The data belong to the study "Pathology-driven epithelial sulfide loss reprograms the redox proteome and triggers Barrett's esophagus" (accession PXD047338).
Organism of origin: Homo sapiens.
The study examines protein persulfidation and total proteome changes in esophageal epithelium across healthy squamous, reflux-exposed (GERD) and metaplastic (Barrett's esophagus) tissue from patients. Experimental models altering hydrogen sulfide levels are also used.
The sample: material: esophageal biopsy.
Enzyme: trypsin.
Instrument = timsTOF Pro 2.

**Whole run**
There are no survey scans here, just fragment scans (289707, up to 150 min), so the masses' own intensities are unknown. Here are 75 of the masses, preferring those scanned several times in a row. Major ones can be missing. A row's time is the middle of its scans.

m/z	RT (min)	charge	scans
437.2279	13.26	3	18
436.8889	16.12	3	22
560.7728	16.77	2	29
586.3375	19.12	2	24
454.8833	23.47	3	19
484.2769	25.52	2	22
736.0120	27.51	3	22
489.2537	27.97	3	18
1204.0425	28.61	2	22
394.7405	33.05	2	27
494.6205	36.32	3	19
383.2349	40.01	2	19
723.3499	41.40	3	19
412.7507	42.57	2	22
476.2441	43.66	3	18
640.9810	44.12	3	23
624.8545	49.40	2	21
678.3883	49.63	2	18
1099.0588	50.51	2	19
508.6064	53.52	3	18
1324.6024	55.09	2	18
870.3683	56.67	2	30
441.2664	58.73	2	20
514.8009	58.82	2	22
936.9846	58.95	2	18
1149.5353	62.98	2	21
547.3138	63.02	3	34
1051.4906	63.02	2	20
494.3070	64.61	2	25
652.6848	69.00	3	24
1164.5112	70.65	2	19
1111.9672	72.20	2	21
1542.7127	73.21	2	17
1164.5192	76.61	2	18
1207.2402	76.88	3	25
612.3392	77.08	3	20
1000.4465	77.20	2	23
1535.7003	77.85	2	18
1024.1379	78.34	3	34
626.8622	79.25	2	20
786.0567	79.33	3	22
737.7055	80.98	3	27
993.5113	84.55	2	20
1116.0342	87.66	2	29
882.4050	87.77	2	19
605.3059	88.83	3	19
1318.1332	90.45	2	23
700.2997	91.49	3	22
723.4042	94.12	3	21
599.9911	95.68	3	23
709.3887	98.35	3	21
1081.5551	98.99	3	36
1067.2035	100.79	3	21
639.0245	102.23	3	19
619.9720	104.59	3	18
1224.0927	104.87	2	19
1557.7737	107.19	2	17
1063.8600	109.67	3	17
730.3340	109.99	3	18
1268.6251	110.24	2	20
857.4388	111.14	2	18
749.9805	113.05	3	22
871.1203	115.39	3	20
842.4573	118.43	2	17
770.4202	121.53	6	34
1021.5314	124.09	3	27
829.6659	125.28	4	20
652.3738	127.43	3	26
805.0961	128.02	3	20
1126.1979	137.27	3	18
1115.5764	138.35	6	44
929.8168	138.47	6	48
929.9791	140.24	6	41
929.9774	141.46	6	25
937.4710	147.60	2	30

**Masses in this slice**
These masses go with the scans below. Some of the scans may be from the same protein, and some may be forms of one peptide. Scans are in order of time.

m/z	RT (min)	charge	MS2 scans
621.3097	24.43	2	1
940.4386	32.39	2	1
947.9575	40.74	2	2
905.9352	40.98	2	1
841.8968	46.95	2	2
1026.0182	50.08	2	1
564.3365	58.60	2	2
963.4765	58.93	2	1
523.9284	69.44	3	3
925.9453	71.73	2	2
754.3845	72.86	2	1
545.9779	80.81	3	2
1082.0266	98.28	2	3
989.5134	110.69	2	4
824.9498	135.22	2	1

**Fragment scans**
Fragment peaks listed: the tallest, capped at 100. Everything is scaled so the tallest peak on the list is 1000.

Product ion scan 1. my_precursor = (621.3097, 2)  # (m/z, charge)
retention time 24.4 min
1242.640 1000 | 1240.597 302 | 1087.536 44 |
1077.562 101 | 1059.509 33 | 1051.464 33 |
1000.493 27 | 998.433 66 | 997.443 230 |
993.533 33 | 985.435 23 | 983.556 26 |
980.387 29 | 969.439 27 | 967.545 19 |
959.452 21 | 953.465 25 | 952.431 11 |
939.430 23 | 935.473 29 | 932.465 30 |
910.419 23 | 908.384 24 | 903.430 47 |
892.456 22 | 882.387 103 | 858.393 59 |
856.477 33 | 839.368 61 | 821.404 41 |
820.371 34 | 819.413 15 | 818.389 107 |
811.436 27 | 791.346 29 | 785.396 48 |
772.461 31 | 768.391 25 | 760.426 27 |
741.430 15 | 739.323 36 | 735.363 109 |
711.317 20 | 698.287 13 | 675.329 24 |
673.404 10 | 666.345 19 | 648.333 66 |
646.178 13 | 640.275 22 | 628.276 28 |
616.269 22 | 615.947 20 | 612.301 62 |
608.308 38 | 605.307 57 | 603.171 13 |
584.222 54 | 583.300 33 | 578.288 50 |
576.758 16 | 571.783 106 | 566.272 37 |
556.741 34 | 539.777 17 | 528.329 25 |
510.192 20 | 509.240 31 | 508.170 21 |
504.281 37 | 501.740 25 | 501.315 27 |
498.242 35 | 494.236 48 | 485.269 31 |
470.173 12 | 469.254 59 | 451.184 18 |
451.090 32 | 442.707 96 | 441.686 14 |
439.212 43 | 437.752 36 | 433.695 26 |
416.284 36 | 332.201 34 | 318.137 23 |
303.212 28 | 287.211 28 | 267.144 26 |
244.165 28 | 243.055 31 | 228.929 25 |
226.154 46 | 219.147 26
Top hit: VFLM[Oxidation]SESEKR
P(correct): 90%
Protein: Probable ATP-dependent RNA helicase DDX23 (DDX23, Q9BUQ8)
Annotated peaks: 219.147 is a_2 | 303.212 is y_2 | 498.242 is y_8(2+) | 539.777 is y_9-CH4SO(2+) | 571.783 is y_9(2+) | 612.301 is precursor-H2O(2+) | 648.333 is y_5 | 735.363 is y_6 | 882.387 is y_7 | 939.430 is b_8

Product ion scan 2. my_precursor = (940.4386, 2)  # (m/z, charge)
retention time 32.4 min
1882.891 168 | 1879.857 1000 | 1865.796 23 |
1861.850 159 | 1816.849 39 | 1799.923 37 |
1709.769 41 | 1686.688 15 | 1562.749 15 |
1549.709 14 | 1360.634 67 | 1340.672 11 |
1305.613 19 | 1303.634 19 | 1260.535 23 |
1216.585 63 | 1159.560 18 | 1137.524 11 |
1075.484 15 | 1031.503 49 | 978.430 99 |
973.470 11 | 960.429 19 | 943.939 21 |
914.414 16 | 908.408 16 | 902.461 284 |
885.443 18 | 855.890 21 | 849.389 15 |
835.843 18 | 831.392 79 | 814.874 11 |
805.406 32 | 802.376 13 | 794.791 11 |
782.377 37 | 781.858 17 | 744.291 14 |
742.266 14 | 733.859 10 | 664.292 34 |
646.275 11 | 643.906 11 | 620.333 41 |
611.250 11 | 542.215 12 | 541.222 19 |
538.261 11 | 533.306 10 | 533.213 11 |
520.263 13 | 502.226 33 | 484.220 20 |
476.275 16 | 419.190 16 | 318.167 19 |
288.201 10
Top hit: GIM[Oxidation]TTGSGQEPGQSGTSLR
P(correct): 99%
Protein: Protein mono-ADP-ribosyltransferase PARP10 (PARP10, Q53GL7)
Annotated peaks: 288.201 is y_2 | 419.190 is b_4 | 476.275 is y_4 | 502.226 is b_5-H2O | 533.306 is y_5 | 620.333 is y_6 | 646.275 is b_7-H2O | 664.292 is b_7 | 781.858 is y_16(2+) | 805.406 is y_8 | 849.389 is b_9 | 885.443 is y_9-NH3 | 902.461 is y_9 | 914.414 is b_10-CH4SO | 978.430 is b_10 | 1031.503 is y_10 | 1075.484 is b_11 | 1159.560 is y_11 | 1216.585 is y_12 | 1260.535 is b_13 | 1303.634 is y_13 | 1360.634 is y_14 | 1562.749 is y_16 | 1709.769 is y_17 | 1879.857 is precursor

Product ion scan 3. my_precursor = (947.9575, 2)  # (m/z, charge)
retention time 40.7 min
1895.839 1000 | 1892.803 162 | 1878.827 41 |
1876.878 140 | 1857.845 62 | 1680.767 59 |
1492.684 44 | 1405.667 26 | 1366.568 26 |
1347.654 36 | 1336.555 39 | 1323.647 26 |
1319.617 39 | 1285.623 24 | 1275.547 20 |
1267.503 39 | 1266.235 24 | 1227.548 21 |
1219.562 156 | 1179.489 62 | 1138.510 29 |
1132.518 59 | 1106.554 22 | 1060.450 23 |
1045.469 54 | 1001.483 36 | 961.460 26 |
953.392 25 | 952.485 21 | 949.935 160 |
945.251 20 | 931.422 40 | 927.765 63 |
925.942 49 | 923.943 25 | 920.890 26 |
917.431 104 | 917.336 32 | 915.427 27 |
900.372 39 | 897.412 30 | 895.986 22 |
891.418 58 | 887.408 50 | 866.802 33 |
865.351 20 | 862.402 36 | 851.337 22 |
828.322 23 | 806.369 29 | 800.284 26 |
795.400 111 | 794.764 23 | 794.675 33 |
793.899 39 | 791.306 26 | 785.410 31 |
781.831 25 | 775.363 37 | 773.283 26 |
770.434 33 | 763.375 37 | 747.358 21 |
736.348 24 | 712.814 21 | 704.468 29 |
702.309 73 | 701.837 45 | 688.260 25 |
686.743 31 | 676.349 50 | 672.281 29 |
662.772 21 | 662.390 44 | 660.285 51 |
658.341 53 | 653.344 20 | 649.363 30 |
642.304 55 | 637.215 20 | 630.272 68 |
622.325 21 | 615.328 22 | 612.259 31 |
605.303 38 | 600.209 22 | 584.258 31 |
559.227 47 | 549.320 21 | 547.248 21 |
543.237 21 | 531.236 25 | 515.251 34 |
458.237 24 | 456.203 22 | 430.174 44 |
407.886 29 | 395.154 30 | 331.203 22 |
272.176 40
Top hit: TLSTSSVSSQGSISEGDPR
P(correct): 90%
Protein: E3 ubiquitin-protein ligase SH3RF2 (SH3RF2, Q8TEC5)
Annotated peaks: 272.176 is y_2 | 658.341 is b_7-H2O | 660.285 is y_6 | 676.349 is b_7 | 763.375 is b_8 | 897.412 is y_18(2+) | 917.431 is y_9 | 961.460 is b_10-NH3 | 1132.518 is y_11 | 1219.562 is y_12 | 1405.667 is y_14 | 1492.684 is y_15 | 1680.767 is y_17

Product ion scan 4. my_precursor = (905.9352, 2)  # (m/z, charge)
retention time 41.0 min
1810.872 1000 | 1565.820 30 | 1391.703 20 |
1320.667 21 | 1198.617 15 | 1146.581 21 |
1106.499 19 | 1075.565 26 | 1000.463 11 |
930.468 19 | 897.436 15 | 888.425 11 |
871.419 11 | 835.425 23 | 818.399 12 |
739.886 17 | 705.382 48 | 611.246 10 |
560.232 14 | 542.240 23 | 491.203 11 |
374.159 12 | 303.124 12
Top hit: ASSSSASSAGALESSLDRK
P(correct): 90%
Protein: Regulation of nuclear pre-mRNA domain-containing protein 2 (RPRD2, Q5VT52)
Annotated peaks: 491.203 is b_6 | 560.232 is b_7-H2O | 705.382 is y_6 | 818.399 is y_17-NH3(2+) | 897.436 is precursor-NH3(2+) | 930.468 is y_8-NH3 | 1075.565 is y_10 | 1106.499 is b_13 | 1320.667 is y_13 | 1391.703 is y_14 | 1810.872 is precursor

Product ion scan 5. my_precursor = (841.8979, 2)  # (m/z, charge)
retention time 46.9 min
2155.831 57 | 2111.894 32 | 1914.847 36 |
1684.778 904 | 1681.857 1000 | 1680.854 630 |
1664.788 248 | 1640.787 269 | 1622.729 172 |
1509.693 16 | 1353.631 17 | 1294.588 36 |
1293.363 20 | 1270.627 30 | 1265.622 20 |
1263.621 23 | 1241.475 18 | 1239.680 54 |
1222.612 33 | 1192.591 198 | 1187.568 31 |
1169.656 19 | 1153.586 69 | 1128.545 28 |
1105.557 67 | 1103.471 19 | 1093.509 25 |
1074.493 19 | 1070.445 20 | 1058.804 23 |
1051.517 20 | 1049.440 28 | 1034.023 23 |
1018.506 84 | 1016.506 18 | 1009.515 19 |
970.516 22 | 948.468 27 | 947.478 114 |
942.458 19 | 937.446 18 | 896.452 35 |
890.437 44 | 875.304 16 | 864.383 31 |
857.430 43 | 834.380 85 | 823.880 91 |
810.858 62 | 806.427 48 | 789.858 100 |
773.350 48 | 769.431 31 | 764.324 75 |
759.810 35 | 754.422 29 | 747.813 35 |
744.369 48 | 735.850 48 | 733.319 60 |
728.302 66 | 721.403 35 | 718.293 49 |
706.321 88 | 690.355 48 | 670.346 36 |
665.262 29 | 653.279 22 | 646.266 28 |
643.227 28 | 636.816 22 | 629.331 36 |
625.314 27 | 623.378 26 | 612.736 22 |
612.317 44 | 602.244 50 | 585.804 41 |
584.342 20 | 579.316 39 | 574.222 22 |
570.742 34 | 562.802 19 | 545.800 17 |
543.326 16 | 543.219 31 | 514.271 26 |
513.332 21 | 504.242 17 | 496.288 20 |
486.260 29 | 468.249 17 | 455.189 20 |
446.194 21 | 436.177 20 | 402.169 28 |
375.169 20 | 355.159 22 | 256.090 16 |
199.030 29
Compared with scan 4, this peptide measures about 128.07 Da lighter. Shifted by that mass: scan 4's y_10 to 947.478 (y_9 here), y_13 to 1192.591 (y_12 here), y_14 to 1263.621 (y_13 here).
Top hit: ASSSSASSAGALESSLDR
P(correct): 90%
Protein: Regulation of nuclear pre-mRNA domain-containing protein 2 (RPRD2, Q5VT52)
Annotated peaks: 402.169 is b_5-H2O | 665.262 is b_8 | 718.293 is b_9-H2O | 864.383 is b_11 | 947.478 is y_9 | 1018.506 is y_10 | 1105.557 is y_11 | 1192.591 is y_12 | 1263.621 is y_13

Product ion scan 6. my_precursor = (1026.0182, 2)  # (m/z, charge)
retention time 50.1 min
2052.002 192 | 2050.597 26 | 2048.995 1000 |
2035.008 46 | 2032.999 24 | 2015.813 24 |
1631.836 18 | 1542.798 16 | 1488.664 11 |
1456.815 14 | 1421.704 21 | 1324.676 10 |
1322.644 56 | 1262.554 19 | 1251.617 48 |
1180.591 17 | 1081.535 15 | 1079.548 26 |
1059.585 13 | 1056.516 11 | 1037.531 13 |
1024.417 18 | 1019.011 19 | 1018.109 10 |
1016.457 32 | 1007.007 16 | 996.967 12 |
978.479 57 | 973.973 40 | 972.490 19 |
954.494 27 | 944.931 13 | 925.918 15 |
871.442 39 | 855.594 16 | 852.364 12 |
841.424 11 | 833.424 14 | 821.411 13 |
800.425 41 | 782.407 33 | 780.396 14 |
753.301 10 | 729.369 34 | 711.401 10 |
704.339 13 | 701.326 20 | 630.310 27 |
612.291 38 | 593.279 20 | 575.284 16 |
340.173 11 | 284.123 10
Top hit: VASVDSAVAATTPTSM[Oxidation]ATVQK
P(correct): 90%
Protein: Protein CUSTOS (CUSTOS, Q96C57)
Annotated peaks: 612.291 is b_7-H2O | 630.310 is b_7 | 729.369 is b_8 | 780.396 is y_7 | 782.407 is b_9-H2O | 800.425 is b_9 | 871.442 is b_10 | 954.494 is b_11-H2O | 972.490 is b_11 | 978.479 is y_9 | 1079.548 is y_10 | 1180.591 is y_11 | 1251.617 is y_12 | 1322.644 is y_13 | 1421.704 is y_14

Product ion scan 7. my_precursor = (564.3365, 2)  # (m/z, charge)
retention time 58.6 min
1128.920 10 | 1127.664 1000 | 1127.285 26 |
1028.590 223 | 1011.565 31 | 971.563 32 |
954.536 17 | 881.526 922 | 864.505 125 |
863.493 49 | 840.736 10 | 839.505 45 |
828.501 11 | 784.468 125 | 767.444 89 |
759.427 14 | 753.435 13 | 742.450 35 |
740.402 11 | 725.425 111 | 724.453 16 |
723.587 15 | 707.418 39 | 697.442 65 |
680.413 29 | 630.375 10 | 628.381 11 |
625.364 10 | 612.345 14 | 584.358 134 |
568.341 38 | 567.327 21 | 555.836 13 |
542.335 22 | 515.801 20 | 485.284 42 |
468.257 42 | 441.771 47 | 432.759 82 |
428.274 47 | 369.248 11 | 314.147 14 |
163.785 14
Top hit: VFKAHKELR
P(correct): 90%
Protein: E3 ubiquitin-protein ligase SH3RF2 (SH3RF2, Q8TEC5)
Annotated peaks: 428.274 is b_4-H2O | 432.759 is y_7-NH3(2+) | 753.435 is y_6 | 864.505 is y_7-NH3 | 881.526 is y_7 | 1011.565 is y_8-NH3 | 1028.590 is y_8 | 1127.664 is precursor

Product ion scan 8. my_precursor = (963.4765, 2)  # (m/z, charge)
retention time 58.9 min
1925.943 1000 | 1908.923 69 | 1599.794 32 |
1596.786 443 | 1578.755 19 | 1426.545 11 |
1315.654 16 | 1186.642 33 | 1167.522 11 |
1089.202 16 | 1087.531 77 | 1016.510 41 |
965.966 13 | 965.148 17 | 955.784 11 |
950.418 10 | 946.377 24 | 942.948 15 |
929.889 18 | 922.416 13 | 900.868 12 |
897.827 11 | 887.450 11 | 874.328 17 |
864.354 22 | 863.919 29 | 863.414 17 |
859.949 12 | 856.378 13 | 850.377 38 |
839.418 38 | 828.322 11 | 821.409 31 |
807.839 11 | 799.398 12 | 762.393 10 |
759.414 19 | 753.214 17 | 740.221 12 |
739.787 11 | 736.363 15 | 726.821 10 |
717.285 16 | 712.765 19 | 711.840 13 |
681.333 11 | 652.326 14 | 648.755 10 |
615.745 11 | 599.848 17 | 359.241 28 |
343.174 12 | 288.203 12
Top hit: SLEPQGQVAEQEEAAALR
P(correct): 90%
Protein: Protein mono-ADP-ribosyltransferase PARP10 (PARP10, Q53GL7)
Annotated peaks: 288.203 is y_2 | 359.241 is y_3 | 759.414 is y_7 | 821.409 is b_8-H2O | 839.418 is b_8 | 863.414 is y_16(2+) | 863.919 is y_16(2+) 13C | 887.450 is y_8 | 1016.510 is y_9 | 1087.531 is y_10 | 1578.755 is y_15-H2O | 1596.786 is y_15 | 1925.943 is precursor

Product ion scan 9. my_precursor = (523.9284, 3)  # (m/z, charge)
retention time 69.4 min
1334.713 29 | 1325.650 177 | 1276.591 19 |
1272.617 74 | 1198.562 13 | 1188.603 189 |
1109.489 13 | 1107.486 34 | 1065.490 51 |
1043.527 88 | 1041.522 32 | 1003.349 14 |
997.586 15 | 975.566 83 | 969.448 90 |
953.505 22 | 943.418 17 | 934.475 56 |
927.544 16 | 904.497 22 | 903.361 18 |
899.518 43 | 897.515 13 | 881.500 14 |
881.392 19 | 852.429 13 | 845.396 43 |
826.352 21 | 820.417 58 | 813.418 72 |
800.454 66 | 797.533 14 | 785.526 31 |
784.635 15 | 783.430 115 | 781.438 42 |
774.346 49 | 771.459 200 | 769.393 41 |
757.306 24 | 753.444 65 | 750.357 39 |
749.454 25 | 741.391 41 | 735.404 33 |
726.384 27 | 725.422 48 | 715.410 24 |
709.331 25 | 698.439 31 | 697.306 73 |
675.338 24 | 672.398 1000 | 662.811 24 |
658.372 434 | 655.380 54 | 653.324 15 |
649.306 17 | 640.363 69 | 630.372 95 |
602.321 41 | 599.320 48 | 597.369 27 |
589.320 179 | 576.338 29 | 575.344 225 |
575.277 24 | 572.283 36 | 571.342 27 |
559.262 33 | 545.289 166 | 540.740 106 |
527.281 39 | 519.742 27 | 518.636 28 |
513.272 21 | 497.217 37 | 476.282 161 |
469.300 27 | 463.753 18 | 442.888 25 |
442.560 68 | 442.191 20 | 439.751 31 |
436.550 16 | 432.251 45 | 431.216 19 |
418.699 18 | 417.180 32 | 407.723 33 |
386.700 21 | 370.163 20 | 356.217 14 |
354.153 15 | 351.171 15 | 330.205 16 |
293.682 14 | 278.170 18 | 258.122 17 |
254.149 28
Top hit: unknown

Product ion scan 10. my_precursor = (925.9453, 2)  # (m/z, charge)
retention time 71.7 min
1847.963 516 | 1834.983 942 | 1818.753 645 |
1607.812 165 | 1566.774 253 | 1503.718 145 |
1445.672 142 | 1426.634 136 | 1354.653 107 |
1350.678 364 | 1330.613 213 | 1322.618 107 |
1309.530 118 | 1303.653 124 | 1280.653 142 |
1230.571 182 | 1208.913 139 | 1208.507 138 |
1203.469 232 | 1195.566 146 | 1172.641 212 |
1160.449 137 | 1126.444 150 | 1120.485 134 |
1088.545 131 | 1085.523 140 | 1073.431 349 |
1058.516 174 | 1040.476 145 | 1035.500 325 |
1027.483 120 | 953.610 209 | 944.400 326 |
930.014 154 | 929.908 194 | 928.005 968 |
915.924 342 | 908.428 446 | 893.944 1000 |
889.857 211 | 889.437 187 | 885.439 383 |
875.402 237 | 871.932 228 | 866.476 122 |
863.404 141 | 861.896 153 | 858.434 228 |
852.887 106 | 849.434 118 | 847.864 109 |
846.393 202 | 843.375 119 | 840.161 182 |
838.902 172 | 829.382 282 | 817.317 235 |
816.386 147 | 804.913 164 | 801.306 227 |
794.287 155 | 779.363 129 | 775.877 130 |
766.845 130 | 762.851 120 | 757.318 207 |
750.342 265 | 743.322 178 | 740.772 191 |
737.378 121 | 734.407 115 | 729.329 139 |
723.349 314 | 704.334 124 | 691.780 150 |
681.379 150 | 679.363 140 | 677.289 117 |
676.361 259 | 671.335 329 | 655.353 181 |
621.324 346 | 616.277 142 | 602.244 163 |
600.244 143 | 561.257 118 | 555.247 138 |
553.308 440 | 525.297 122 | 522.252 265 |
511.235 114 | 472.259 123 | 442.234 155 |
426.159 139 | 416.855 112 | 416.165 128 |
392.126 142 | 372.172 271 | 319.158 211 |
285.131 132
Top hit: FHSETLTEGDLVDLM[Oxidation]K
P(correct): 90%
Protein: Carbonyl reductase [NADPH] 3 (CBR3, O75828)
Annotated peaks: 285.131 is b_2 | 372.172 is b_3 | 522.252 is y_4 | 602.244 is b_5 | 621.324 is y_5 | 734.407 is y_6 | 779.363 is b_14(2+) | 816.386 is b_7 | 849.434 is y_7 | 852.887 is b_15(2+) | 889.437 is y_8-NH3 | 893.944 is precursor-CH4SO(2+) | 1035.500 is y_9 | 1230.571 is b_11 | 1350.678 is y_12 | 1426.634 is b_13-H2O | 1566.774 is y_14

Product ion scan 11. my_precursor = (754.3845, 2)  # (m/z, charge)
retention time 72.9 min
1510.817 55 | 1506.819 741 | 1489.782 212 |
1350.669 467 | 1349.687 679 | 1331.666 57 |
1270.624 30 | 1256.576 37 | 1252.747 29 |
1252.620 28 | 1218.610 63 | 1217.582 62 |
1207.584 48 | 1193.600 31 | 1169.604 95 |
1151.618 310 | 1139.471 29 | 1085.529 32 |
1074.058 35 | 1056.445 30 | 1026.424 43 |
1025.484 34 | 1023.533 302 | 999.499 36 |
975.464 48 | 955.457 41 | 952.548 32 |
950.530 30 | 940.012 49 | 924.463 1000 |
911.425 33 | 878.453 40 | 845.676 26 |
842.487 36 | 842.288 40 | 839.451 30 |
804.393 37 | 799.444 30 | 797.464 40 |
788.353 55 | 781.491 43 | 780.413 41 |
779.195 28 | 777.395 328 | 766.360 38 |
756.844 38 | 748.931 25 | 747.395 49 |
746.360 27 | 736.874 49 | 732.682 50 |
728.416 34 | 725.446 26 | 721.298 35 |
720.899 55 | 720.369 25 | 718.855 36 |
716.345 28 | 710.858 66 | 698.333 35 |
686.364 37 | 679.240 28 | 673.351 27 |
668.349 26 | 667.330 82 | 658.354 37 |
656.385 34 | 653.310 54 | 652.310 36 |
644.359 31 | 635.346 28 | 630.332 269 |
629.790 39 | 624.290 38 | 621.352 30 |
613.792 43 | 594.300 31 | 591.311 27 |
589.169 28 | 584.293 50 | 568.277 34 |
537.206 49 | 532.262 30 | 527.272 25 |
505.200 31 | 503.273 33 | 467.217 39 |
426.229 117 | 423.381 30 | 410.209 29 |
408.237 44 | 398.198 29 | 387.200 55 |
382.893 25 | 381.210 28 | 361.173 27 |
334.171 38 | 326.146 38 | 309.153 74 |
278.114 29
Top hit: ASPTQVFFNGANVR
P(correct): 99%
Protein: ATP synthase F(1) complex subunit delta, mitochondrial (ATP5F1D, P30049)
Annotated peaks: 426.229 is int(PTQV) | 467.217 is b_5-H2O | 584.293 is b_6 | 630.332 is y_6 | 718.855 is y_13(2+) | 720.369 is int(PTQVFF) | 777.395 is y_7 | 878.453 is b_8 | 924.463 is y_8 | 975.464 is b_9-NH3 | 1023.533 is y_9 | 1151.618 is y_10 | 1217.582 is b_12-NH3 | 1252.620 is y_11 | 1331.666 is y_12-H2O | 1349.687 is y_12

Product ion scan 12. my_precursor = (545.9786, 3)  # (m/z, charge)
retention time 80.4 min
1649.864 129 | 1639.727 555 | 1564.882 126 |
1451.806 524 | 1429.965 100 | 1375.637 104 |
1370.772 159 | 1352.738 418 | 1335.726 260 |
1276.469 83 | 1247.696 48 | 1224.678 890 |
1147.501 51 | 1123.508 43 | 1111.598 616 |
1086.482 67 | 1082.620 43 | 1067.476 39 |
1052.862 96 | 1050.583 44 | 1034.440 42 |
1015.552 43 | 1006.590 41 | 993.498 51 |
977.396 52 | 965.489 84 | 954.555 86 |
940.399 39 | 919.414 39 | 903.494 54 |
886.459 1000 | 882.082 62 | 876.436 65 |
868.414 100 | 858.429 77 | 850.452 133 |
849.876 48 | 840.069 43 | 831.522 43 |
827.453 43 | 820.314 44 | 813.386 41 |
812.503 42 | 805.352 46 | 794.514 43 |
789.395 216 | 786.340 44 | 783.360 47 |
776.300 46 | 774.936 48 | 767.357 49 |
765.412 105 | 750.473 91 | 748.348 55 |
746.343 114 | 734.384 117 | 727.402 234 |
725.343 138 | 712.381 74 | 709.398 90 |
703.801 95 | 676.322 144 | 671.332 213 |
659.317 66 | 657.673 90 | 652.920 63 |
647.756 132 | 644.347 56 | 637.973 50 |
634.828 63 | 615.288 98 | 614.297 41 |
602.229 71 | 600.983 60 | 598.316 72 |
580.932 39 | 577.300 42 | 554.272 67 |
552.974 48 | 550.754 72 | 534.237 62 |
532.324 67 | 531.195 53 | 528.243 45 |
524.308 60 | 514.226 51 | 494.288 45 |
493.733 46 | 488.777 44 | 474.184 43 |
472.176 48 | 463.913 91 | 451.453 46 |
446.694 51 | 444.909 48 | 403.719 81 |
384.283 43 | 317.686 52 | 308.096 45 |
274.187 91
Top hit: ALVQLPKPLSEADVR
P(correct): 99%
Protein: Protein mono-ADP-ribosyltransferase PARP10 (PARP10, Q53GL7)
Annotated peaks: 274.187 is y_2 | 676.322 is y_6 | 750.473 is b_7 | 789.395 is y_7 | 886.459 is y_8 | 1111.598 is y_10 | 1224.678 is y_11 | 1335.726 is y_12-NH3 | 1352.738 is y_12 | 1451.806 is y_13 | 1564.882 is y_14

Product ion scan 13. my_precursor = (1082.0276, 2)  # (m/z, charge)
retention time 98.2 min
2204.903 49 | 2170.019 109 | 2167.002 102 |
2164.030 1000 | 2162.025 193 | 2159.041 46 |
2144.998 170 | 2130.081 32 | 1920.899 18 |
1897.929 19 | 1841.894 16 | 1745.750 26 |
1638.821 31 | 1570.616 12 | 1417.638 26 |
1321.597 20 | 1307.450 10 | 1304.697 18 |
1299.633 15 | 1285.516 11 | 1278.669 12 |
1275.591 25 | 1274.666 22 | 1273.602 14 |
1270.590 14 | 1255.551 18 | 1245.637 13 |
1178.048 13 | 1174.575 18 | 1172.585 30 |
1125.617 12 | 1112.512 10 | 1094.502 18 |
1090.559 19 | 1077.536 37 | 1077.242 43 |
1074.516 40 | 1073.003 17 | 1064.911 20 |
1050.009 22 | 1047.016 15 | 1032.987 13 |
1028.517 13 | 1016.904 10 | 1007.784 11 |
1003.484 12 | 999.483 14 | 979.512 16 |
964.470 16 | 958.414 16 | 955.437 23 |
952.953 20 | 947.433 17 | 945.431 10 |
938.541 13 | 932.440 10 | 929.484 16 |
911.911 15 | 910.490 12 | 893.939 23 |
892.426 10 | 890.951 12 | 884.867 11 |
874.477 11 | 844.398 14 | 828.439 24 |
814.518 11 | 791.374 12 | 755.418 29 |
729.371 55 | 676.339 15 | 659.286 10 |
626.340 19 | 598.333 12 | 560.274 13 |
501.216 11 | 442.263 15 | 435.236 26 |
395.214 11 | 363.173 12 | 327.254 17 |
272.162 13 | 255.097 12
Top hit: QLVTSM[Oxidation]DVTETNVFFYPR
P(correct): 90%
Protein: Protein transport protein Sec24C (SEC24C, P53992)
Annotated peaks: 435.236 is y_3 | 442.263 is b_4 | 676.339 is b_6 | 729.371 is y_5 | 791.374 is b_7 | 828.439 is y_6 | 911.911 is y_15(2+) | 952.953 is y_16-NH3(2+) | 1073.003 is precursor-H2O(2+) | 1172.585 is y_9 | 1273.602 is y_10 | 1417.638 is b_13-NH3

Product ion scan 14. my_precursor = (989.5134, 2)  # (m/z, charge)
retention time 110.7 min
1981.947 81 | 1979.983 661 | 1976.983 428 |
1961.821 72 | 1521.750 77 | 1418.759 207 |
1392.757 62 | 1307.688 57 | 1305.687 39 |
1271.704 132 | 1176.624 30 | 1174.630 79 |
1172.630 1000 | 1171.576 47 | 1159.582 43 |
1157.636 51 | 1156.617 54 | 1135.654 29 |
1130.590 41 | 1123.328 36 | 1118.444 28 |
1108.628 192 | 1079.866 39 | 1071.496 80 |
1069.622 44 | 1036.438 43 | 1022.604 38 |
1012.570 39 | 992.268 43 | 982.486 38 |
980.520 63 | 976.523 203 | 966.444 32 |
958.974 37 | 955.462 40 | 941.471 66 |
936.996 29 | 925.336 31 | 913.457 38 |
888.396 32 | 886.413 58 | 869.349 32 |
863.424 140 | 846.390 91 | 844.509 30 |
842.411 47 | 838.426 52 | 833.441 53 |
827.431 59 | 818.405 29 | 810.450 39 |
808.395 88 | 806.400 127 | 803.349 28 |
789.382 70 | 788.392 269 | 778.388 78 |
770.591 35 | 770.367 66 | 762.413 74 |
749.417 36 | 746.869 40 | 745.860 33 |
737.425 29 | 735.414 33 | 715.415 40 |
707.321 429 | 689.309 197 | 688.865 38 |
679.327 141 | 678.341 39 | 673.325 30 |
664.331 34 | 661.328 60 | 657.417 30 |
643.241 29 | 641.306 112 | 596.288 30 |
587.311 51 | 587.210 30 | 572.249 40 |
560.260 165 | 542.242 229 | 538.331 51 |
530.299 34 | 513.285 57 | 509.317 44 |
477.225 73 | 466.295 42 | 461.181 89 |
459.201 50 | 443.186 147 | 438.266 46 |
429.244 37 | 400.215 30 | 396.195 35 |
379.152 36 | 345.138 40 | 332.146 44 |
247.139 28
Top hit: ETETVFVPVIQAGM[Oxidation]EALK
P(correct): 90%
Protein: Protein transport protein Sec24C (SEC24C, P53992)
Annotated peaks: 332.146 is a_3 | 438.266 is int(PVIQ) | 443.186 is b_4-H2O | 461.181 is b_4 | 542.242 is b_5-H2O | 560.260 is b_5 | 664.331 is y_6 | 679.327 is a_6 | 689.309 is b_6-H2O | 707.321 is b_6 | 788.392 is b_7-H2O | 806.400 is b_7 | 846.390 is y_8-NH3 | 863.424 is y_8 | 976.523 is y_9 | 980.520 is precursor-H2O(2+) | 1108.628 is y_11-CH4SO | 1172.630 is y_11 | 1271.704 is y_12 | 1418.759 is y_13

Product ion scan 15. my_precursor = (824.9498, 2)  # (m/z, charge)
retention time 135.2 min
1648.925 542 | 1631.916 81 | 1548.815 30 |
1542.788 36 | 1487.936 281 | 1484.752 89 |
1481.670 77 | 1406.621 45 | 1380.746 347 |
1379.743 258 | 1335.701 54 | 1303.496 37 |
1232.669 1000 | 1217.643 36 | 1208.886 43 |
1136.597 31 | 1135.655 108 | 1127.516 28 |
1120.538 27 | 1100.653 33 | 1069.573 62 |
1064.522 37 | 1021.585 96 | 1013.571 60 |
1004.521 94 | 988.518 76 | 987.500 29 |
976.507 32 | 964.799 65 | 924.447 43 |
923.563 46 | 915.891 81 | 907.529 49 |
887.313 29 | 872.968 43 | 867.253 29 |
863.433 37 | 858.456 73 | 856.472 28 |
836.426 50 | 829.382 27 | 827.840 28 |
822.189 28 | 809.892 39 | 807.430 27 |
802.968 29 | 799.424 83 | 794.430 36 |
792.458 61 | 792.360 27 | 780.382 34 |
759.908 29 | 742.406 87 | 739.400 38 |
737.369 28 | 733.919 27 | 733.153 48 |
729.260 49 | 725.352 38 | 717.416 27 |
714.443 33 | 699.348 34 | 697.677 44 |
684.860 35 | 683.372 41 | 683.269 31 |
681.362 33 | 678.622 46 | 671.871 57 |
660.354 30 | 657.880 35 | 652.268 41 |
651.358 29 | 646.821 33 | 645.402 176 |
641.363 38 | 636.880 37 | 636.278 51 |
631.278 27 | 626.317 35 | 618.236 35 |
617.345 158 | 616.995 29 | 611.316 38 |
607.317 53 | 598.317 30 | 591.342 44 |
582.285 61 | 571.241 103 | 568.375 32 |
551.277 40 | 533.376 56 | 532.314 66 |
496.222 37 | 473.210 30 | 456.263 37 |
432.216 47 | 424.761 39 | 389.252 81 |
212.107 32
Top hit: VGIFPNNYVIPIFR
P(correct): 90%
Protein: E3 ubiquitin-protein ligase SH3RF2 (SH3RF2, Q8TEC5)
Annotated peaks: 473.210 is int(FPNN) | 532.314 is y_4 | 611.316 is b_6-NH3 | 645.402 is y_5 | 725.352 is b_7-NH3 | 907.529 is y_7 | 987.500 is b_9-NH3 | 1004.521 is b_9 | 1021.585 is y_8 | 1232.669 is y_10 | 1379.743 is y_11 | 1380.746 is y_11 13C

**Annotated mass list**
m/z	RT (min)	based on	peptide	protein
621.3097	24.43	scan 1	VFLM[Oxidation]SESEKR	DDX23
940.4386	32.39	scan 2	GIM[Oxidation]TTGSGQEPGQSGTSLR	PARP10
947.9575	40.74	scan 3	TLSTSSVSSQGSISEGDPR	SH3RF2
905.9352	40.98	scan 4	ASSSSASSAGALESSLDRK	RPRD2
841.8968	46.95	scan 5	ASSSSASSAGALESSLDR	RPRD2
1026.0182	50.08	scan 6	VASVDSAVAATTPTSM[Oxidation]ATVQK	CUSTOS
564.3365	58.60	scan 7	VFKAHKELR	SH3RF2
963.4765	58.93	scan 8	SLEPQGQVAEQEEAAALR	PARP10
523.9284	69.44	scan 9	no label	-
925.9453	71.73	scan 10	FHSETLTEGDLVDLM[Oxidation]K	CBR3
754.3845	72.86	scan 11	ASPTQVFFNGANVR	ATP5F1D
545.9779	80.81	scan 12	ALVQLPKPLSEADVR	PARP10
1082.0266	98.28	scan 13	QLVTSM[Oxidation]DVTETNVFFYPR	SEC24C
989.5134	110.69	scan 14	ETETVFVPVIQAGM[Oxidation]EALK	SEC24C
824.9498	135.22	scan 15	VGIFPNNYVIPIFR	SH3RF2

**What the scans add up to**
- Scans 2, 8 and 12: 3 peptides of Protein mono-ADP-ribosyltransferase PARP10 (PARP10, Q53GL7). These scans cover residues 134-148, 318-336 and 663-680 of its 1025 residues.
- Scans 3, 7 and 15: 3 peptides of E3 ubiquitin-protein ligase SH3RF2 (SH3RF2, Q8TEC5). These scans cover residues 40-48, 428-441 and 459-477 of its 729 residues.
- Scans 4 and 5: 2 peptides of Regulation of nuclear pre-mRNA domain-containing protein 2 (RPRD2, Q5VT52). These scans cover residues 12-30 of its 1461 residues.
- Scans 13 and 14: 2 peptides of Protein transport protein Sec24C (SEC24C, P53992). These scans cover residues 614-631 and 933-950 of its 1094 residues.